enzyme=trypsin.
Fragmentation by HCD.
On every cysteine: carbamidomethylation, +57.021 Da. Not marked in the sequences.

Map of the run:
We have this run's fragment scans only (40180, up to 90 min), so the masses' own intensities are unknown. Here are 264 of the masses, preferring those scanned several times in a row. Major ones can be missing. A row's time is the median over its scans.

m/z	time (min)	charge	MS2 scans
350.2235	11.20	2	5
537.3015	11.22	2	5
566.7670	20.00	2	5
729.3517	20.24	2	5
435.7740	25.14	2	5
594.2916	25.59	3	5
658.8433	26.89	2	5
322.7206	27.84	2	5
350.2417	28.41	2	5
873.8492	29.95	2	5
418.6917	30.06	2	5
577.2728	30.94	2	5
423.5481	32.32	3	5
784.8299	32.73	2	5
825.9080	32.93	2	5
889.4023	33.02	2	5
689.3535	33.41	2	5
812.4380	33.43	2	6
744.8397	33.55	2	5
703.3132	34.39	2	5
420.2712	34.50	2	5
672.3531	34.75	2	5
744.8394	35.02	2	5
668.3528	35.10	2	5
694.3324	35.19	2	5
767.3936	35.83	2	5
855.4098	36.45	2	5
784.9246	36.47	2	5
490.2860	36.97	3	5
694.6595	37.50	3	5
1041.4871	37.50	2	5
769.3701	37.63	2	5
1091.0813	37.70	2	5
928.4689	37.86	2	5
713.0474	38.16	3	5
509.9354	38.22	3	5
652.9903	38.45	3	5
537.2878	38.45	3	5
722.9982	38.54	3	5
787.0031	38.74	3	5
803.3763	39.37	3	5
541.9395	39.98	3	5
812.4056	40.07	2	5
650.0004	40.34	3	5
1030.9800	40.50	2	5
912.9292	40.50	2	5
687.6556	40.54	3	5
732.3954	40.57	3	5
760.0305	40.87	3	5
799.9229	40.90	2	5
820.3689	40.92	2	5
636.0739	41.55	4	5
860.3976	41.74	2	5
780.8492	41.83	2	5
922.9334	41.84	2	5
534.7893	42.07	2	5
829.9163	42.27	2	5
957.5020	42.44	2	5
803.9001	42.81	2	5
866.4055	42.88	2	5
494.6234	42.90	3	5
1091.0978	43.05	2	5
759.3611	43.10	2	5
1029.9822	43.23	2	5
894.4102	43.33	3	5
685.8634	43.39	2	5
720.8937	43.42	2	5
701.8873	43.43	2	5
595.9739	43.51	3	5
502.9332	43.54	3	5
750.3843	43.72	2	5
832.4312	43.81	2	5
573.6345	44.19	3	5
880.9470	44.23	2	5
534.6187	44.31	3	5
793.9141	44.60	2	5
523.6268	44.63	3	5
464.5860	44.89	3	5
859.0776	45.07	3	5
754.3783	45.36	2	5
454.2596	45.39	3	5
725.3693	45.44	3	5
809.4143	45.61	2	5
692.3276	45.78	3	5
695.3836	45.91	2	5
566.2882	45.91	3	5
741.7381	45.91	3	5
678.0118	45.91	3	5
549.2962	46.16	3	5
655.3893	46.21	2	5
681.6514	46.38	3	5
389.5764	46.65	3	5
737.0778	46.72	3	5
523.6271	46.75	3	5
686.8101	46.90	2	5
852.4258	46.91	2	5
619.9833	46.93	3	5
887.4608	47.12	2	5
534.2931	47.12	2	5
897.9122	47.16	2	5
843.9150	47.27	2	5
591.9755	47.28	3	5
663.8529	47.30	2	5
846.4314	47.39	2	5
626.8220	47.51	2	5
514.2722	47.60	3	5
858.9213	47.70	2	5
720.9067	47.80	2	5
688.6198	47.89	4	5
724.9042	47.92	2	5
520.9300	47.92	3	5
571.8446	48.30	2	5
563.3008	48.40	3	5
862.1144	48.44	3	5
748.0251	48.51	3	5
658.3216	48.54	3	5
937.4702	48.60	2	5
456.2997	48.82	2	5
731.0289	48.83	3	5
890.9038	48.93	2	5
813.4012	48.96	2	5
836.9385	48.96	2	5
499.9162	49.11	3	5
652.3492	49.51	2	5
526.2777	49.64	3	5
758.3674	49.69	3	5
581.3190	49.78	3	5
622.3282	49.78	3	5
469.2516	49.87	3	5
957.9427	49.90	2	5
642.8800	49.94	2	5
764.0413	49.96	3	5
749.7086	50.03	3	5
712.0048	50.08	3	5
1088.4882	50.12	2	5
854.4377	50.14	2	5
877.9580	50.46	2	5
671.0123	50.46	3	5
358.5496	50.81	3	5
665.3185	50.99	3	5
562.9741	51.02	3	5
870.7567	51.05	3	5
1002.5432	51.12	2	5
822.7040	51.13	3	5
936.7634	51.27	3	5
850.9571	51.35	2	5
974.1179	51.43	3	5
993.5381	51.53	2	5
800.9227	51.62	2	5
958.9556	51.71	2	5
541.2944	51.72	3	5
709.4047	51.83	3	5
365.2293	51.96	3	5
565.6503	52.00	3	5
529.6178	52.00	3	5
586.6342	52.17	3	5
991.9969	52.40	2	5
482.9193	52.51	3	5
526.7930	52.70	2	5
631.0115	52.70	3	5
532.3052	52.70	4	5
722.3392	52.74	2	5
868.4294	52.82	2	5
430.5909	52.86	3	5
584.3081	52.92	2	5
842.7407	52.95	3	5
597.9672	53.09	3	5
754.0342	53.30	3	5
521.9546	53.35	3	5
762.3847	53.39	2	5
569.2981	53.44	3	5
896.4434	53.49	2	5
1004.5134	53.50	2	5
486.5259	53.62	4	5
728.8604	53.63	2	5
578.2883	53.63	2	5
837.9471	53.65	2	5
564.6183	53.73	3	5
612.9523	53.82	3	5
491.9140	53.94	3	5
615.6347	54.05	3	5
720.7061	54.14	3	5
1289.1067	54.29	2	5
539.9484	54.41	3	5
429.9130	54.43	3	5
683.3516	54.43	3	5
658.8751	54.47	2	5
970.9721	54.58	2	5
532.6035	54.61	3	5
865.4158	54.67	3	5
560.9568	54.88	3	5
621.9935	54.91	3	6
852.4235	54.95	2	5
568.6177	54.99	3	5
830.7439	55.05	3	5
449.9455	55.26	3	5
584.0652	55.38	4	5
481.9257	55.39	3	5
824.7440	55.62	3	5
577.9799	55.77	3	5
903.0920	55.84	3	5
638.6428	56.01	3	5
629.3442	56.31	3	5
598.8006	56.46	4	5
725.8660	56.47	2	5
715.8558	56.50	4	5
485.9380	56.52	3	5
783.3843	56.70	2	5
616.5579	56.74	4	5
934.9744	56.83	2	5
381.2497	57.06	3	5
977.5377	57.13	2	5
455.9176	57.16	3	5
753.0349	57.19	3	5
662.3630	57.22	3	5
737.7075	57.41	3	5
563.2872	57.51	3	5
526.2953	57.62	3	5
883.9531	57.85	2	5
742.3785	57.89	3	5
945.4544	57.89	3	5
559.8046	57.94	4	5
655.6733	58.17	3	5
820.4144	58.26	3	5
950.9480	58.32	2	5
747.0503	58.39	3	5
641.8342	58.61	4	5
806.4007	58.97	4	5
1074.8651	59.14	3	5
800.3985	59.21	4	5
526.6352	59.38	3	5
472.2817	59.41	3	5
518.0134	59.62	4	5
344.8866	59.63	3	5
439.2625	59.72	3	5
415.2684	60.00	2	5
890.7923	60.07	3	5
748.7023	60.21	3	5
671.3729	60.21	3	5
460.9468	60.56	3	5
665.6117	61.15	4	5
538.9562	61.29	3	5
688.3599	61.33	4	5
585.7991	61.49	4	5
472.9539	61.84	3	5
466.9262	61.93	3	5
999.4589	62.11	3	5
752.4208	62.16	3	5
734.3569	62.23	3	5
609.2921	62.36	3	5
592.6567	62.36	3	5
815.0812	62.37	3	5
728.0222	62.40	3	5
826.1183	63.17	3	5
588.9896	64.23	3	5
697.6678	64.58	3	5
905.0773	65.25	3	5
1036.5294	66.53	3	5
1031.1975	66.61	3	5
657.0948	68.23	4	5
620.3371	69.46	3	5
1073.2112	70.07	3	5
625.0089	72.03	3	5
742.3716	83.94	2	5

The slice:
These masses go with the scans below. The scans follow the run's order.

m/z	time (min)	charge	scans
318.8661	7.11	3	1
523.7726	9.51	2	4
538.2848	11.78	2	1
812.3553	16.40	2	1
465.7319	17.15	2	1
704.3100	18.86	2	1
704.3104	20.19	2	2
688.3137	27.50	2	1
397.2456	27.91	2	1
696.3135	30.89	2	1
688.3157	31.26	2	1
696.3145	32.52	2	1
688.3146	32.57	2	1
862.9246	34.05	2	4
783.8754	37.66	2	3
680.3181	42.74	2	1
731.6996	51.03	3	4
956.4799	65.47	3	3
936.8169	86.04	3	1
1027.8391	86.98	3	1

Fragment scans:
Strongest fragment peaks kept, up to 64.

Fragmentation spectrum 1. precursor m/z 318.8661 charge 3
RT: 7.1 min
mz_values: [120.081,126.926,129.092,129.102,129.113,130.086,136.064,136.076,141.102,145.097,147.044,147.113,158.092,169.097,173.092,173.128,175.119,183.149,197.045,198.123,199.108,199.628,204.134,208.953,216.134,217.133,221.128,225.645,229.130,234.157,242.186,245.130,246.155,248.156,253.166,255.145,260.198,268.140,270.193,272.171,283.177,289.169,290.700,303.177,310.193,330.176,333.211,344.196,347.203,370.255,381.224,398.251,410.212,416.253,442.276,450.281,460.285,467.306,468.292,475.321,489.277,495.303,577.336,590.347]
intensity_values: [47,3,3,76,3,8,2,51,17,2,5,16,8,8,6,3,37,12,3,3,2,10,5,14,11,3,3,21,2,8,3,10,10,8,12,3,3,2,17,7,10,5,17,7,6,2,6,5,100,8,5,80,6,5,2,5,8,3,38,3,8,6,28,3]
What each peak is:
- 347.203: y3
- 398.251: b3
- 175.119: y1
- 270.193: b2
- 253.166: b2-NH3
- 199.628: b3 2+
- 246.155: y2
- 158.092: y1-NH3
- 370.255: a3
- 248.156: b4 2+
- 460.285: y4
- 495.303: b4
- 381.224: b3-NH3
- 129.113: imm(R)
- 467.306: a4
- 229.130: y2-NH3
- 330.176: y3-NH3
- 442.276: y4-H2O
First choice: LRQPITAR (0.99)

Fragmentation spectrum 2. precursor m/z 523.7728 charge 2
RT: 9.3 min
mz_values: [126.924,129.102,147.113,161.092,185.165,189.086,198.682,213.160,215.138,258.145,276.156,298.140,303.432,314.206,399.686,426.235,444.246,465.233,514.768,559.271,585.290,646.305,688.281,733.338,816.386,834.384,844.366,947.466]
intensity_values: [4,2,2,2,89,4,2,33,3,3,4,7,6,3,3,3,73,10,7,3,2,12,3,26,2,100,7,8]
What each peak is:
- 834.384: y8
- 185.165: a2
- 444.246: y4
- 213.160: b2
- 733.338: y7
- 646.305: y6
- 465.233: y9-H2O 2+
- 947.466: y9
- 514.768: precursor-H2O 2+
- 298.140: int(PAE)
- 276.156: y2
- 189.086: int(TS)
- 559.271: y5
- 314.206: b3
- 258.145: y2-H2O
- 426.235: y4-H2O
- 215.138: int(LT)
- 161.092: int(TS-CO)
- 585.290: b6-H2O
- 129.102: y1-H2O
- 147.113: y1
First choice: VLTSSDPAEK (0.99)

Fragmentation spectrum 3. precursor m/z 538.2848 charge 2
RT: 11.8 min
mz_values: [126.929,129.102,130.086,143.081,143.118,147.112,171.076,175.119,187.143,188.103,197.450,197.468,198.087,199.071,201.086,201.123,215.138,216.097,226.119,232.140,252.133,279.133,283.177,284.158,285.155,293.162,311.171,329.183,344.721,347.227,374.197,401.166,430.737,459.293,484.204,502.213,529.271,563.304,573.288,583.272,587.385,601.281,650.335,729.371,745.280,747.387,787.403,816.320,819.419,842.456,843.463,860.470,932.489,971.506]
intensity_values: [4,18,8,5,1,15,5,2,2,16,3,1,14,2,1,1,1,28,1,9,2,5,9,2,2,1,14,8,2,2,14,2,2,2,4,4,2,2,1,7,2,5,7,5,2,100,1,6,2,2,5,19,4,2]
What each peak is:
- 747.387: y7
- 216.097: b2
- 860.470: y8
- 129.102: y1-H2O
- 188.103: a2
- 147.112: y1
- 198.087: b2-H2O
- 311.171: b3-H2O
- 374.197: y7 2+
- 329.183: b3
- 130.086: y1-NH3
- 583.272: b6-NH3
- 650.335: y6
- 729.371: y7-H2O
- 601.281: int(PSSETV)
- 502.213: int(PSSET)
- 401.166: int(PSSE)
- 347.227: y3
- 842.456: y8-H2O
- 187.143: int(TL-CO)
- 563.304: y5
- 430.737: y8 2+
- 199.071: b2-NH3
- 215.138: int(TL)
- 201.123: int(TV)
First choice: NTLPSSETVK (0.95)

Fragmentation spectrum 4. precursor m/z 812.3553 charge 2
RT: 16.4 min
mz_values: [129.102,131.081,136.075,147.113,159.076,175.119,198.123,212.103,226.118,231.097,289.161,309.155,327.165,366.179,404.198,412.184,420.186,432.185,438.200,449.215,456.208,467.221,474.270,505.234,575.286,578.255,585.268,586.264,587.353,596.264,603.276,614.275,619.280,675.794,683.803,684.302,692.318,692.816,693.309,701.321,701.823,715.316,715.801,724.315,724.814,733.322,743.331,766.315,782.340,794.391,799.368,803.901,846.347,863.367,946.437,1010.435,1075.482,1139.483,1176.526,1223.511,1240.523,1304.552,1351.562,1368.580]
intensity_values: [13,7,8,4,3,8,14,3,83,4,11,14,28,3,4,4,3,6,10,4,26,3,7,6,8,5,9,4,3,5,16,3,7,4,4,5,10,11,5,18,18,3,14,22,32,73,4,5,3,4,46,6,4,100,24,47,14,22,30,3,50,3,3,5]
What each peak is:
- 863.367: y7
- 226.118: int(PQ)
- 733.322: y12 2+
- 1240.523: y10
- 1010.435: y8
- 799.368: y7-CH4SO
- 724.814: y12-NH3 2+
- 1176.526: y10-CH4SO
- 327.165: int(PQT)
- 456.208: int(PQTE)
- 946.437: y8-CH4SO
- 1139.483: y9
- 724.315: y12-H2O 2+
- 701.823: y12-CH4SO 2+ iso1
- 701.321: y12-CH4SO 2+
- 603.276: int(PQTEF)
- 309.155: int(PQT-H2O)
- 198.123: int(PQ-CO)
- 1075.482: y9-CH4SO
- 289.161: y2
- 175.119: y1
- 619.280: y5
- 131.081: a2
- 505.234: y4
- 432.185: y7 2+
- 596.264: b6-H2O
- 1368.580: y11
- 766.315: y6
- 675.794: y11-H2O 2+
- 231.097: int(TE)
- 743.331: b7-H2O
- 846.347: y7-NH3
- 467.221: b5-H2O
- 159.076: b2
- 1351.562: y11-NH3
- 366.179: b4-H2O
- 614.275: b6
First choice: SAPQTEFPM[Oxidation]NSENR (0.99)

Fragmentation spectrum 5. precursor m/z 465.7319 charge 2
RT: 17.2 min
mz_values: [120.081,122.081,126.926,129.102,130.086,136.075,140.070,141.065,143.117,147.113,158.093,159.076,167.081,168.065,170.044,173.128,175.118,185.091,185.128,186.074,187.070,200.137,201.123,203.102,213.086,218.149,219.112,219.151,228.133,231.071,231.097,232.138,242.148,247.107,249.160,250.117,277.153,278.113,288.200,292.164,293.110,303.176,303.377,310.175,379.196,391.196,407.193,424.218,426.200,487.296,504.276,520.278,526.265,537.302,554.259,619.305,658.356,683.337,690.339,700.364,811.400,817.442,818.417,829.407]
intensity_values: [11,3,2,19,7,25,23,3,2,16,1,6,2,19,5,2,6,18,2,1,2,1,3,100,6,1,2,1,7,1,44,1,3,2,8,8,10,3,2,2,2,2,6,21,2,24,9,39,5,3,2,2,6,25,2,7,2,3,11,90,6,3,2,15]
What each peak is:
- 203.102: a2
- 700.364: y5
- 231.097: b2
- 424.218: y3
- 136.075: imm(Y)
- 537.302: y4
- 391.196: int(YLN)
- 310.175: y2
- 129.102: y1-H2O
- 147.113: y1
- 829.407: y6
- 277.153: int(YL)
- 407.193: y3-NH3
- 249.160: int(YL-CO)
- 250.117: int(NY-CO)
- 130.086: y1-NH3
- 228.133: int(LN)
- 811.400: y6-H2O
- 213.086: b2-H2O
- 683.337: y5-NH3
- 278.113: int(NY)
- 293.110: int(EY)
- 554.259: int(YLNY)
- 520.278: y4-NH3
- 292.164: y2-H2O
- 200.137: int(LN-CO)
First choice: TEYLNYK (0.99)

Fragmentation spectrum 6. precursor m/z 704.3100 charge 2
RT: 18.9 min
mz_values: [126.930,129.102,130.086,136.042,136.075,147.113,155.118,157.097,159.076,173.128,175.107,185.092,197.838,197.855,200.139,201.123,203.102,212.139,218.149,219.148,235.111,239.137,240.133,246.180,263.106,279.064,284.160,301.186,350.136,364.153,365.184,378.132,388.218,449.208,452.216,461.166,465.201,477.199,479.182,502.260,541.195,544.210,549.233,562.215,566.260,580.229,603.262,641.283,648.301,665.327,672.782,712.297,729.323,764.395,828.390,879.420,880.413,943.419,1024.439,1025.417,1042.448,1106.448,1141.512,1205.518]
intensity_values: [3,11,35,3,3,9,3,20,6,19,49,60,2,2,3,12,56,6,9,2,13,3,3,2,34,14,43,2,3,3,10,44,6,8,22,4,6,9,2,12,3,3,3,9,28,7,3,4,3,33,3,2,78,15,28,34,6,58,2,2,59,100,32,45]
What each peak is:
- 1106.448: y9
- 729.323: y6
- 185.092: b2-H2O
- 1042.448: y9-CH4SO
- 943.419: y8
- 203.102: b2
- 175.107: a2
- 1205.518: y10
- 378.132: int(VM[Dioxidation]D)
- 284.160: b3-H2O
- 130.086: y1-NH3
- 879.420: y8-CH4SO
- 263.106: int(VM[Dioxidation])
- 665.327: y6-CH4SO
- 1141.512: y10-CH4SO
- 828.390: y7
- 566.260: y5
- 452.216: y4
- 764.395: y7-CH4SO
- 279.064: int(M[Dioxidation]D)
- 235.111: int(VM[Dioxidation]-CO)
- 201.123: y2-NH3
- 502.260: y5-CH4SO
- 129.102: y1-H2O
- 365.184: y3
- 147.113: y1
- 477.199: int(VM[Dioxidation]DV)
- 218.149: y2
- 562.215: b5-H2O
- 580.229: b5
- 388.218: y4-CH4SO
- 465.201: b4
- 364.153: int(TVM[Dioxidation])
- 549.233: y5-NH3
- 200.139: y2-H2O
- 603.262: y10 2+
- 136.075: imm(Y)
- 541.195: int(M[Dioxidation]DVY)
- 301.186: y3-CH4SO
- 712.297: y6-NH3
- 1025.417: b9-H2O
- 479.182: int(TVM[Dioxidation]D)
First choice: TTVM[Dioxidation]DVYNSM[Oxidation]AK (0.90)

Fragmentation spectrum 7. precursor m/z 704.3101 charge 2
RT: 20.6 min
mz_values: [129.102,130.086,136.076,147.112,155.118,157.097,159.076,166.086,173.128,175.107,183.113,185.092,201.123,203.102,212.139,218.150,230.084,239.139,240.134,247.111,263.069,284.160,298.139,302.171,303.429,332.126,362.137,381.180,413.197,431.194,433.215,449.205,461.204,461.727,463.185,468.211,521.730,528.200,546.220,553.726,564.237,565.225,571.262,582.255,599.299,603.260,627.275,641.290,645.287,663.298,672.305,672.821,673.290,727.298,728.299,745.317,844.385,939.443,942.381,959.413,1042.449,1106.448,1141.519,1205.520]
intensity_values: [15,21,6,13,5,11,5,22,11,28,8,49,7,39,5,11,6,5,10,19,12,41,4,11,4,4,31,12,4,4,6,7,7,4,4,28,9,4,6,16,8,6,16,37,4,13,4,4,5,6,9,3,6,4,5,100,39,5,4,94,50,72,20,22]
The same precursor as scan 6, but 2 min later. A modification may sit on another residue here, which would move the fragments between the two sites. Shared peaks include scan 6's b2, y1, y2, y9, y10 and y10 2+.
What each peak is:
- 745.317: y6
- 959.413: y8
- 1106.448: y9
- 1042.449: y9-CH4SO
- 185.092: b2-H2O
- 284.160: b3-H2O
- 203.102: b2
- 844.385: y7
- 582.255: y5
- 362.137: int(VM[Oxidation]D)
- 175.107: a2
- 468.211: y4
- 1205.520: y10
- 130.086: y1-NH3
- 1141.519: y10-CH4SO
- 247.111: int(VM[Oxidation])
- 571.262: y10-CH4SO 2+
- 553.726: y9 2+
- 129.102: y1-H2O
- 603.260: y10 2+
- 147.112: y1
- 381.180: y3
- 263.069: int(M[Oxidation]D)
- 218.150: y2
- 302.171: b3
- 521.730: y9-CH4SO 2+
- 564.237: b5
- 201.123: y2-NH3
- 461.204: int(VM[Oxidation]DV)
- 449.205: b4
- 565.225: y5-NH3
- 546.220: b5-H2O
- 136.076: imm(Y)
- 663.298: b6
- 645.287: b6-H2O
- 942.381: y8-NH3
- 463.185: int(TVM[Oxidation]D)
- 599.299: b6-CH4SO
- 431.194: b4-H2O
First choice: TTVM[Oxidation]DVYNSM[Dioxidation]AK (0.90)

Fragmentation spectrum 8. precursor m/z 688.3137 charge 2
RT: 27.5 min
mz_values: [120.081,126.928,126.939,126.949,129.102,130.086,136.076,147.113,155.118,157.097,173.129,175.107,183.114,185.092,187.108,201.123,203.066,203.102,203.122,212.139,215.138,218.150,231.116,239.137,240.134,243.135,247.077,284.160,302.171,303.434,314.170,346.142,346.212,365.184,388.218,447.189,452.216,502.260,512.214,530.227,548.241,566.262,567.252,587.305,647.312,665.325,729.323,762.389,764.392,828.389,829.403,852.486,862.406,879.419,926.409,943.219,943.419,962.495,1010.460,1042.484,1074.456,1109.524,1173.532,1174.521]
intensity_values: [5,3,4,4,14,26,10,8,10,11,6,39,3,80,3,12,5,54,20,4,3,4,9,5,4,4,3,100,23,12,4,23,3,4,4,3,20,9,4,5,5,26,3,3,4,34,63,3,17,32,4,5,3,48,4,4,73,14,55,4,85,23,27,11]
Relative to scan 6, this peptide measures about 31.99 Da lighter. Shared peaks include scan 6's y1, y2, y3, y4, y5, y6, y7 and y8. Moved by the same mass: that scan's b5 to 548.241, y9 to 1074.456, y10 to 1173.532.
What each peak is:
- 284.160: b3-H2O
- 1074.456: y9
- 185.092: b2-H2O
- 943.419: y8
- 729.323: y6
- 1010.460: y9-CH4SO
- 203.102: b2
- 879.419: y8-CH4SO
- 175.107: a2
- 665.325: y6-CH4SO
- 828.389: y7
- 1173.532: y10
- 566.262: y5
- 130.086: y1-NH3
- 302.171: b3
- 346.142: int(VMD)
- 1109.524: y10-CH4SO
- 452.216: y4
- 203.122: int(VM-CO)
- 764.392: y7-CH4SO
- 129.102: y1-H2O
- 201.123: y2-NH3
- 136.076: imm(Y)
- 502.260: y5-CH4SO
- 231.116: int(VM)
- 147.113: y1
- 548.241: b5
- 530.227: b5-H2O
- 218.150: y2
- 365.184: y3
- 647.312: b6
- 388.218: y4-CH4SO
- 447.189: int(TVMD)
- 247.077: int(MD)
First choice: TTVMDVYNSM[Oxidation]AK (0.99)

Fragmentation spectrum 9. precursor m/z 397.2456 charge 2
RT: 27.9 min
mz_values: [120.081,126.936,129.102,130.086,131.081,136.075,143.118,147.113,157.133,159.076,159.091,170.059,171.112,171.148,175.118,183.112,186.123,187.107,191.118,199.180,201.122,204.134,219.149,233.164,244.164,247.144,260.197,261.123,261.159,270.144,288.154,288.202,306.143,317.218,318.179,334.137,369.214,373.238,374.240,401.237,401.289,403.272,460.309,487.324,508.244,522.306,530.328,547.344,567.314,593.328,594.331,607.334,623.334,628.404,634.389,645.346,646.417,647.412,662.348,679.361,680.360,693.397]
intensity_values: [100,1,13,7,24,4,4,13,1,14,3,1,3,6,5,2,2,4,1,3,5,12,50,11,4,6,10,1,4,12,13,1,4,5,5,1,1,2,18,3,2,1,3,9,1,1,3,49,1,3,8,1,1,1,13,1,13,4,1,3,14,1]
What each peak is:
- 120.081: imm(F)
- 219.149: a2
- 547.344: y5
- 147.113: y1
- 129.102: y1-H2O
- 288.154: int(SSL)
- 646.417: y6
- 270.144: int(SSL-H2O)
- 260.197: y2
- 130.086: y1-NH3
- 247.144: b2
- 201.122: int(SL)
- 187.107: int(VS)
- 460.309: y4
- 401.237: int(SSLI)
- 183.112: int(SL-H2O)
- 628.404: y6-H2O
First choice: FVSSLIK (0.40); or FVSSILK (0.40)

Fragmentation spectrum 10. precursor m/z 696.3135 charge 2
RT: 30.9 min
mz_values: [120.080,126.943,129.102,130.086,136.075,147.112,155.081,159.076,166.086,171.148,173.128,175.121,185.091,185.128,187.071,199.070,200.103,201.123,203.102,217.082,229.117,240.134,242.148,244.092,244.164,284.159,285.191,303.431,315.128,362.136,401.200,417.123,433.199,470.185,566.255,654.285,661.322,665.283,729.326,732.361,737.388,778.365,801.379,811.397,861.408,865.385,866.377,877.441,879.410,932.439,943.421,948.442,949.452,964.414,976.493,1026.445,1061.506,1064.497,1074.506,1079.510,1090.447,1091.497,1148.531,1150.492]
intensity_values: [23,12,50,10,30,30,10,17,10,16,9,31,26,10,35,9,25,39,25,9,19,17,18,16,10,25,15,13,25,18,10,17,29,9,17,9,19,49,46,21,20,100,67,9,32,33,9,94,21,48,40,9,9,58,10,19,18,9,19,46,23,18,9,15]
Compared with scan 8, the neutral mass is about 16.00 Da heavier. Recurring here: scan 8's b2, y1, y5, y6 and y8. Shifted by that mass: that scan's y9 to 1090.447.
What each peak is:
- 129.102: y1-H2O
- 729.326: y6
- 943.421: y8
- 201.123: y2-NH3
- 136.075: imm(Y)
- 147.112: y1
- 185.091: b2-H2O
- 284.159: b3-H2O
- 203.102: b2
- 1090.447: y9
- 566.255: y5
- 130.086: y1-NH3
First choice: TTVM[Oxidation]DVYNSM[Oxidation]AK (0.99)

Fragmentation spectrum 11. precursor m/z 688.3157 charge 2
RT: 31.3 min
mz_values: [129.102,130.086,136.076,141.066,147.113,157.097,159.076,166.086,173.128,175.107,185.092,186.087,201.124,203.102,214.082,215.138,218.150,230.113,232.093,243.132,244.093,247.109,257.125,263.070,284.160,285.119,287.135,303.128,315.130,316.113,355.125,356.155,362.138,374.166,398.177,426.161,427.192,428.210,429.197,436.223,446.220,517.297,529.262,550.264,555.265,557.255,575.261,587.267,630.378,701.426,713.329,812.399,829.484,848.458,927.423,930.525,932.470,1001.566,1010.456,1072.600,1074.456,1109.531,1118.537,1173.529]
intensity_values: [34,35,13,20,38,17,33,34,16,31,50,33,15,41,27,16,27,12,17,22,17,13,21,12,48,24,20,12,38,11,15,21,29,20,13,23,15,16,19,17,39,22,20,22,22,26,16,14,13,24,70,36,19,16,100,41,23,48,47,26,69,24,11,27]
The same precursor as scan 8, but 4 min later. A modification may sit on another residue here, which would move the fragments between the two sites. Shared peaks include that scan's b2, y1, y2, y9 and y10.
What each peak is:
- 927.423: y8
- 713.329: y6
- 1074.456: y9
- 185.092: b2-H2O
- 284.160: b3-H2O
- 1010.456: y9-CH4SO
- 203.102: b2
- 147.113: y1
- 812.399: y7
- 130.086: y1-NH3
- 129.102: y1-H2O
- 175.107: a2
- 362.138: int(VM[Oxidation]D)
- 218.150: y2
- 1173.529: y10
- 1109.531: y10-CH4SO
- 550.264: y5
- 555.265: y10-CH4SO 2+
- 436.223: y4
- 201.124: y2-NH3
- 587.267: y10 2+
- 136.076: imm(Y)
First choice: TTVM[Oxidation]DVYNSMAK (0.99)

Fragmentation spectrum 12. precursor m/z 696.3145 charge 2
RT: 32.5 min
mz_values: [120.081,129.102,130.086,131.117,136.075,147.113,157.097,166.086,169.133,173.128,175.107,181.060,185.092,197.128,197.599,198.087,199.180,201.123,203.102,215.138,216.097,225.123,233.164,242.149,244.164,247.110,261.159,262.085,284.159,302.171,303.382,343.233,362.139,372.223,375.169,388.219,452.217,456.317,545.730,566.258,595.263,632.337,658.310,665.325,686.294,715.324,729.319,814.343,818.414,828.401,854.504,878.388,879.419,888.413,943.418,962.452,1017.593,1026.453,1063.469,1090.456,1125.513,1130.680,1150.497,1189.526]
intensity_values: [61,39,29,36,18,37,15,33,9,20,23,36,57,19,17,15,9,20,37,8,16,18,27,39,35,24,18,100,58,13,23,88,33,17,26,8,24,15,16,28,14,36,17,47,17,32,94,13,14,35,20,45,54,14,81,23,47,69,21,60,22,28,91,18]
The same precursor as scan 10, but 2 min later. Recurring here: scan 10's b2, y1, y5, y6, y8 and y9.
What each peak is:
- 729.319: y6
- 943.418: y8
- 1026.453: y9-CH4SO
- 1090.456: y9
- 284.159: b3-H2O
- 185.092: b2-H2O
- 879.419: y8-CH4SO
- 665.325: y6-CH4SO
- 129.102: y1-H2O
- 203.102: b2
- 147.113: y1
- 362.139: int(VM[Oxidation]D)
- 130.086: y1-NH3
- 566.258: y5
- 452.217: y4
- 175.107: a2
- 201.123: y2-NH3
- 1189.526: y10
- 136.075: imm(Y)
- 545.730: y9 2+
- 595.263: y10 2+
- 302.171: b3
- 388.219: y4-CH4SO
First choice: TTVM[Oxidation]DVYNSM[Oxidation]AK (0.99)
Looks chimeric with: NM[Oxidation]IYNGQVIPVK (2+, m/z 696.37): b2 262.085, y3 343.233, b3 375.169, y4 456.317, y8 854.504

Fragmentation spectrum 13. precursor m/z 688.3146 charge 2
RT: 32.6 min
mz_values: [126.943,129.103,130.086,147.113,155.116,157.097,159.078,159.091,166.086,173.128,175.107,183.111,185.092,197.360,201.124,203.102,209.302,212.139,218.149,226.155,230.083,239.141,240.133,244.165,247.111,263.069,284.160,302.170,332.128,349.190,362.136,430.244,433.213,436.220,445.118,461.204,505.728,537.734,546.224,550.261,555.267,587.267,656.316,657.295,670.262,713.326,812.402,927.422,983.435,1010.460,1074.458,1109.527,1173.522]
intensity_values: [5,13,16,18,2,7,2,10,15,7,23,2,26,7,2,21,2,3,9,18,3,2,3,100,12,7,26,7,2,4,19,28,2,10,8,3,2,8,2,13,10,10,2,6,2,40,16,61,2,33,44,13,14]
The same precursor as scan 8, but 5 min later. A modification may sit on another residue here, which would move the fragments between the two sites. The peaks in common include scan 8's b2, b3, y1, y2, y9 and y10.
What each peak is:
- 927.422: y8
- 1074.458: y9
- 713.326: y6
- 1010.460: y9-CH4SO
- 284.160: b3-H2O
- 185.092: b2-H2O
- 175.107: a2
- 203.102: b2
- 362.136: int(VM[Oxidation]D)
- 147.113: y1
- 812.402: y7
- 130.086: y1-NH3
- 1173.522: y10
- 550.261: y5
- 129.103: y1-H2O
- 1109.527: y10-CH4SO
- 247.111: int(VM[Oxidation])
- 436.220: y4
- 555.267: y10-CH4SO 2+
- 587.267: y10 2+
- 218.149: y2
- 537.734: y9 2+
- 263.069: int(M[Oxidation]D)
- 302.170: b3
- 349.190: y3
- 461.204: int(VM[Oxidation]DV)
- 201.124: y2-NH3
- 656.316: precursor-CH4SO 2+
- 546.224: b5-H2O
First choice: TTVM[Oxidation]DVYNSMAK (0.99)

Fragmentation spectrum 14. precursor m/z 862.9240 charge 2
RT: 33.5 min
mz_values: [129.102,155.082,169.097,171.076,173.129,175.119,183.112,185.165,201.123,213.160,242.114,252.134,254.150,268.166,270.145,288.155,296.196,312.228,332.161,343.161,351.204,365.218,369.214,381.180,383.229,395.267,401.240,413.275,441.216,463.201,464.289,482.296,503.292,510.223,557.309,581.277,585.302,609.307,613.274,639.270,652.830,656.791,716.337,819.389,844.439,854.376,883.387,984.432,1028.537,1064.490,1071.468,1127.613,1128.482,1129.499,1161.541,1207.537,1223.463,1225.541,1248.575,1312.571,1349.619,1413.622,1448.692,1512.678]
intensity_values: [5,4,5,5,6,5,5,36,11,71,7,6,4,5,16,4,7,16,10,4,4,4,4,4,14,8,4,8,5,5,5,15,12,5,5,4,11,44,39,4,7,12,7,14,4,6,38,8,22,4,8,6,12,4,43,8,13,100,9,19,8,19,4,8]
What each peak is:
- 1225.541: y11
- 213.160: b2
- 1161.541: y11-CH4SO
- 613.274: y11 2+
- 883.387: y7
- 185.165: a2
- 1413.622: y13
- 1312.571: y12
- 270.145: int(VTS-H2O)
- 312.228: b3
- 482.296: b5-H2O
- 819.389: y7-CH4SO
- 1128.482: y10
- 656.791: y12 2+
- 201.123: int(VT)
- 1248.575: y12-CH4SO
- 395.267: b4-H2O
- 413.275: b4
- 1071.468: y9
- 1349.619: y13-CH4SO
- 984.432: y8
- 1207.537: y11-H2O
- 1512.678: y14
- 242.114: int(SPG)
- 173.129: int(VT-CO)
- 510.223: y4
- 129.102: y1-H2O
- 183.112: int(VT-H2O)
- 581.277: y11-CH4SO 2+
- 1448.692: y14-CH4SO
- 288.155: int(VTS)
- 639.270: y5
- 155.082: int(PG)
- 343.161: int(TSPG)
- 401.240: int(IVTS)
- 381.180: y3
- 1064.490: y10-CH4SO
First choice: VIVTSPGSTPFEEM[Oxidation]SK (0.99)

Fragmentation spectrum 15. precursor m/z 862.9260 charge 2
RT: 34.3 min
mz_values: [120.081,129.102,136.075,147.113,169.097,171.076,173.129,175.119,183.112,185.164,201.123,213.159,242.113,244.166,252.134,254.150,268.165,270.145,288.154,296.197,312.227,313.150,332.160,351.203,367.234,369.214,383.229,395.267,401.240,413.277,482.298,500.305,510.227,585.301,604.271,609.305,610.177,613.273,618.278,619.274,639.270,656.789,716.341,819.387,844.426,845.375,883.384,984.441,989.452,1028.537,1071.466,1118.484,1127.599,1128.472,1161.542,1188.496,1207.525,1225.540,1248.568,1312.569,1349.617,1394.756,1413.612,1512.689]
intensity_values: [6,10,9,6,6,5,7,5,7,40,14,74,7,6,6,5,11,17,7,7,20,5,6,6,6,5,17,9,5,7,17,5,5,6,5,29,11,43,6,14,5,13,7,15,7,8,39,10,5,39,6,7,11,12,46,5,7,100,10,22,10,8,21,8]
Same precursor as scan 14. Recurring here: that scan's y9, y10, y11, y11 2+, y12, y12 2+, y13 and y14.
What each peak is:
- 1225.540: y11
- 213.159: b2
- 1161.542: y11-CH4SO
- 613.273: y11 2+
- 185.164: a2
- 883.384: y7
- 1312.569: y12
- 1413.612: y13
- 312.227: b3
- 270.145: int(VTS-H2O)
- 482.298: b5-H2O
- 819.387: y7-CH4SO
- 201.123: int(VT)
- 656.789: y12 2+
- 1128.472: y10
- 1248.568: y12-CH4SO
- 129.102: y1-H2O
- 984.441: y8
- 1349.617: y13-CH4SO
- 395.267: b4-H2O
- 1512.689: y14
- 242.113: int(SPG)
- 413.277: b4
- 1207.525: y11-H2O
- 173.129: int(VT-CO)
- 288.154: int(VTS)
- 183.112: int(VT-H2O)
- 1071.466: y9
- 147.113: y1
- 120.081: imm(F)
- 604.271: y11-H2O 2+
- 639.270: y5
- 401.240: int(IVTS)
- 510.227: y4
- 500.305: b5
First choice: VIVTSPGSTPFEEM[Oxidation]SK (0.99)

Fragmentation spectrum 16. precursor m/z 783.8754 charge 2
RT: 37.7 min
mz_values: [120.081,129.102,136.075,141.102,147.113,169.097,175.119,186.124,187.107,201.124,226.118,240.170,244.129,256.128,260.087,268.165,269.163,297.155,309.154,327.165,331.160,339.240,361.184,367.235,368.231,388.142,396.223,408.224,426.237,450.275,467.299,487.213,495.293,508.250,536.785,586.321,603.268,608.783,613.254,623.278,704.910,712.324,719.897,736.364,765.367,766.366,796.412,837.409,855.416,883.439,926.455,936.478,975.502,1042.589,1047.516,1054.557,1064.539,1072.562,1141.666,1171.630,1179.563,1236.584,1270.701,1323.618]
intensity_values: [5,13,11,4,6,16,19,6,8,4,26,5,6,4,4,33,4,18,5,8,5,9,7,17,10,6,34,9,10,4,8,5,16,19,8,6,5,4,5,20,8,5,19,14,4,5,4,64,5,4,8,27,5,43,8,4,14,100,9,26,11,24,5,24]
What each peak is:
- 837.409: y7
- 936.478: y8
- 226.118: b3-H2O
- 1323.618: y12
- 1236.584: y11
- 623.278: y5
- 175.119: y1
- 508.250: y4
- 736.364: y6
- 1064.539: y9
- 1179.563: y10
- 1047.516: y9-NH3
- 926.455: b10-H2O
- 361.184: y3
- 244.129: b3
- 331.160: b4
- 120.081: imm(F)
- 712.324: b8-H2O
- 613.254: b7-H2O
- 260.087: int(SGD)
First choice: GSVSGDQVTIDFADR (0.99)

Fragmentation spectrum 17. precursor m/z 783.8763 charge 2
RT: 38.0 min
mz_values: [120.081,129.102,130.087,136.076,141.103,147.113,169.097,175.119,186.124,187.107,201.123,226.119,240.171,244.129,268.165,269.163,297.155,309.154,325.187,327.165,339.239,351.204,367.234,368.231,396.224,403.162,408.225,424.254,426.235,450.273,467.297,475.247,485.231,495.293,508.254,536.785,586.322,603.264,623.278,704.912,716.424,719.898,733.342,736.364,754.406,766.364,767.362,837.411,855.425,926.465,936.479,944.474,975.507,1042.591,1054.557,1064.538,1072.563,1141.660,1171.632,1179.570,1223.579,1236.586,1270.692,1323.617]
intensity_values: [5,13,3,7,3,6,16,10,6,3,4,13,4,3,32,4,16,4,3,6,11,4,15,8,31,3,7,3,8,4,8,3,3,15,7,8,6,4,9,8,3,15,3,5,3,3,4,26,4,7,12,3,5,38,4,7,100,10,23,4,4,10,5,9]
Same precursor as scan 16 and at about the same time. The peaks in common include scan 16's y5, y6, y7, y8, y9, y10, y11 and y12.
What each peak is:
- 837.411: y7
- 226.119: b3-H2O
- 936.479: y8
- 175.119: y1
- 1236.586: y11
- 1323.617: y12
- 623.278: y5
- 1064.538: y9
- 926.465: b10-H2O
- 508.254: y4
- 736.364: y6
- 120.081: imm(F)
- 1179.570: y10
- 944.474: b10
- 244.129: b3
First choice: GSVSGDQVTIDFADR (0.99)

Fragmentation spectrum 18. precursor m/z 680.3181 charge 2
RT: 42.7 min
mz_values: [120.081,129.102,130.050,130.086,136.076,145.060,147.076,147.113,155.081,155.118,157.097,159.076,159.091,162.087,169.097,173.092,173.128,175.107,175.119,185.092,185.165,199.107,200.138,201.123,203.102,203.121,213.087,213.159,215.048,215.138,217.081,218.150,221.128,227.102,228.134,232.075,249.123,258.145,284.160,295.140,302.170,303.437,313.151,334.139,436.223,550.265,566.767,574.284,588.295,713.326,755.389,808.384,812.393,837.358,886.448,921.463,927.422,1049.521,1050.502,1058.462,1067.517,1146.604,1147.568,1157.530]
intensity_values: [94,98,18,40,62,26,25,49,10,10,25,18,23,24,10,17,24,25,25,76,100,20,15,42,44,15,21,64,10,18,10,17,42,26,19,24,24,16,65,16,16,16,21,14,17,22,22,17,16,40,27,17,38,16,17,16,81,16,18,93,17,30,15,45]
Against scan 8, the neutral mass is about 15.99 Da lighter. Recurring here: scan 8's b2, b3, y1 and y2. Shifted by that mass: scan 8's y4 to 436.223, y5 to 550.265, y6 to 713.326, y7 to 812.393, y8 to 927.422.
What each peak is:
- 129.102: y1-H2O
- 1058.462: y9
- 927.422: y8
- 185.092: b2-H2O
- 284.160: b3-H2O
- 136.076: imm(Y)
- 147.113: y1
- 1157.530: y10
- 203.102: b2
- 201.123: y2-NH3
- 713.326: y6
- 130.086: y1-NH3
- 812.393: y7
- 175.107: a2
- 550.265: y5
- 218.150: y2
- 436.223: y4
- 302.170: b3
- 200.138: y2-H2O
First choice: TTVMDVYNSMAK (0.99)

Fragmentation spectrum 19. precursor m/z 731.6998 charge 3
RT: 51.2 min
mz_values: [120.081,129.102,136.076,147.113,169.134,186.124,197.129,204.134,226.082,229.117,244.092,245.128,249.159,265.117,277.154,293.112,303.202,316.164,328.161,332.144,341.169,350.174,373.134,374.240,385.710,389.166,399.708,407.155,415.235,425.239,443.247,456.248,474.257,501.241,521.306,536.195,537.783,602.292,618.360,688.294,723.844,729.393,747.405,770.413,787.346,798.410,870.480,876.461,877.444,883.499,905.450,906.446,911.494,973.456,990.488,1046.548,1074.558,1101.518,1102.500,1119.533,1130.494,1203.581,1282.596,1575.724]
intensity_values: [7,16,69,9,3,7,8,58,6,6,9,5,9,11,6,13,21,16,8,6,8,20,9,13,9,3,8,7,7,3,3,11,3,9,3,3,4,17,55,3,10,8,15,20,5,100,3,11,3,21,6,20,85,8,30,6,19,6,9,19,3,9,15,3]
What each peak is:
- 798.410: b8
- 911.494: b9
- 136.076: imm(Y)
- 204.134: y2
- 618.360: y6
- 990.488: y9
- 883.499: a9
- 303.202: y3
- 770.413: a8
- 350.174: b7 2+
- 1119.533: y10
- 1074.558: b10
- 602.292: b6
- 129.102: y1-H2O
- 316.164: int(PFA)
- 1282.596: y11
- 747.405: y7
- 374.240: y4
- 293.112: int(YE)
- 265.117: int(YE-CO)
- 456.248: b9 2+
- 723.844: b13 2+
- 249.159: int(IY-CO)
- 1102.500: y10-NH3
- 373.134: int(ENE)
- 147.113: y1
- 501.241: b5
- 244.092: int(EN)
- 341.169: b7-H2O 2+
- 973.456: y9-NH3
- 197.129: int(PV)
- 399.708: b8 2+
- 729.393: y7-H2O
- 186.124: y2-H2O
- 415.235: int(PFAV)
- 120.081: imm(F)
- 407.155: int(YEN)
- 277.154: int(IY)
- 226.082: int(EN-H2O)
- 1101.518: y10-H2O
- 245.128: int(PF)
- 537.783: b10 2+
- 169.134: int(PV-CO)
- 1575.724: b14
- 536.195: int(YENE)
- 521.306: y5
First choice: ATRGDTPVIYENEEPFAVGK (0.99)

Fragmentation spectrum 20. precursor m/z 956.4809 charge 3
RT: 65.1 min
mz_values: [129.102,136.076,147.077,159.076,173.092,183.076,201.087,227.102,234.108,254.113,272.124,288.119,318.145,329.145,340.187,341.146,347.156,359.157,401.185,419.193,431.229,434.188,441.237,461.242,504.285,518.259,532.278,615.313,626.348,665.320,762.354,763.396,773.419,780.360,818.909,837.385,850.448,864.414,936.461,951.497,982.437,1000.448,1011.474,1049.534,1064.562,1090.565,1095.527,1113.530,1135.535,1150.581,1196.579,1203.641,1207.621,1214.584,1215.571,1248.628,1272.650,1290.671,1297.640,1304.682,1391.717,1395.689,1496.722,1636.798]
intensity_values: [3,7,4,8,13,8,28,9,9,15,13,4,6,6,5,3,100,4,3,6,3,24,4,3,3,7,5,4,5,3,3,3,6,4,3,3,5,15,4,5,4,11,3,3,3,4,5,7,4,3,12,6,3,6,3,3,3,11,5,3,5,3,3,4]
What each peak is: none
First choice: unidentified

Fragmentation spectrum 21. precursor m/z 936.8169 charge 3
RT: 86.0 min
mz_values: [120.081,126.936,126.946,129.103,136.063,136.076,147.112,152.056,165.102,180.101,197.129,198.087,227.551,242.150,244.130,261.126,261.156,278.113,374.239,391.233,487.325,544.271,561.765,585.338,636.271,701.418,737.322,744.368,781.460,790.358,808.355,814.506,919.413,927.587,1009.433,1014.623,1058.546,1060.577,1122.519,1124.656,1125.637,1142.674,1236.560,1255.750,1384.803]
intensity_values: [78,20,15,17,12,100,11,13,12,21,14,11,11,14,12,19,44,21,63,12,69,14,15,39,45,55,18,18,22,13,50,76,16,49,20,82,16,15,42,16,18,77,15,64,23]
What each peak is:
- 1014.623: y9
- 1142.674: y10
- 814.506: y7
- 487.325: y4
- 1255.750: y11
- 374.239: y3
- 701.418: y6
- 808.355: b7
- 927.587: y8
- 636.271: b5
- 261.156: y2
- 1122.519: b10
- 1384.803: y12
- 1009.433: b9
- 261.126: b2
- 737.322: b6
- 1125.637: y10-NH3
- 129.103: y1-H2O
- 1124.656: y10-H2O
- 1236.560: b11
- 242.150: int(IQ)
- 197.129: b2-CH4SO
- 790.358: b7-H2O
- 244.130: y2-NH3
- 147.112: y1
First choice: LM[Oxidation]EM[Oxidation]VTASNLNSTEIQSLIDVLLNK (0.99)

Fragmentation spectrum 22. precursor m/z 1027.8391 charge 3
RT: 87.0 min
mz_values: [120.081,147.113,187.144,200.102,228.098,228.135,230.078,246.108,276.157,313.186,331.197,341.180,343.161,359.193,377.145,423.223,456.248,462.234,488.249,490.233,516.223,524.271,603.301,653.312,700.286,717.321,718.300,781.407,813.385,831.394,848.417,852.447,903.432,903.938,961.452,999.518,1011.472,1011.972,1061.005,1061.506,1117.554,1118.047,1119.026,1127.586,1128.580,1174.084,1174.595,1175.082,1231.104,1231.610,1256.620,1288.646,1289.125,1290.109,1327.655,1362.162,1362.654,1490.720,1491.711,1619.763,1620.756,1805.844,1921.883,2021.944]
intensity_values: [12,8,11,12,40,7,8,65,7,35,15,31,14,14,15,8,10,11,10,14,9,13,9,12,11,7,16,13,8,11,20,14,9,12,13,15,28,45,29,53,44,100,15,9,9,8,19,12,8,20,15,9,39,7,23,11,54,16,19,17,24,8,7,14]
What each peak is:
- 1118.047: y19 2+ iso1
- 246.108: b3
- 1061.506: y18 2+ iso1
- 1011.972: y17 2+ iso1
- 1117.554: y19 2+
- 228.098: b3-H2O
- 341.180: b4-H2O
- 1061.005: y18 2+
- 1011.472: y17 2+
- 1620.756: y13 iso1
- 1327.655: y11
- 1231.610: y21 2+ iso1
- 848.417: b8
- 1491.711: y12 iso1
- 1174.595: y20 2+ iso1
- 1619.763: y13
- 1490.720: y12
- 718.300: b7-NH3
- 1256.620: y10
- 999.518: y8
- 377.145: int(FDN)
- 331.197: a4
- 2021.944: y17
- 343.161: int(DNI)
- 359.193: b4
- 852.447: y7
- 490.233: int(IFDN)
- 781.407: y6
- 524.271: y4
- 653.312: y5
- 903.938: y15 2+ iso1
- 120.081: imm(F)
- 1362.162: y23 2+
- 831.394: b8-NH3
- 456.248: int(DNIL)
- 488.249: b5-H2O
- 1128.580: y9 iso1
- 1127.586: y9
- 903.432: y15 2+
- 1288.646: y22 2+
- 1174.084: y20 2+
- 1231.104: y21 2+
- 230.078: int(DN)
- 147.113: y1
- 423.223: y3
- 1805.844: y15
- 228.135: int(NI)
- 717.321: b7-H2O
- 276.157: y2
First choice: SGTIFDNILVTDSVEYAEQFAKETFEK (0.99)

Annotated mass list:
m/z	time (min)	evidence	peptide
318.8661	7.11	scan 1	LRQPITAR
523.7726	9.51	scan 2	VLTSSDPAEK
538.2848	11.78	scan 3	NTLPSSETVK
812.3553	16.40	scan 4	SAPQTEFPM[Oxidation]NSENR
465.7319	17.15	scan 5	TEYLNYK
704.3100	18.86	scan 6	TTVM[Dioxidation]DVYNSM[Oxidation]AK
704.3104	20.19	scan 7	TTVM[Oxidation]DVYNSM[Dioxidation]AK
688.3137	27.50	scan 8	TTVMDVYNSM[Oxidation]AK
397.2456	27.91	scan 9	FVSSLIK (only a guess)
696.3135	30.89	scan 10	TTVM[Oxidation]DVYNSM[Oxidation]AK
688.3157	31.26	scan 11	TTVM[Oxidation]DVYNSMAK
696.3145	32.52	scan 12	TTVM[Oxidation]DVYNSM[Oxidation]AK
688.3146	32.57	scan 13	TTVM[Oxidation]DVYNSMAK
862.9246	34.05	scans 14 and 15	VIVTSPGSTPFEEM[Oxidation]SK
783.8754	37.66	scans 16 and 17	GSVSGDQVTIDFADR
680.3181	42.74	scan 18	TTVMDVYNSMAK
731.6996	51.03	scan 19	ATRGDTPVIYENEEPFAVGK
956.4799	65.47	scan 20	no label
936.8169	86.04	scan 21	LM[Oxidation]EM[Oxidation]VTASNLNSTEIQSLIDVLLNK
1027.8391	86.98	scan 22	SGTIFDNILVTDSVEYAEQFAKETFEK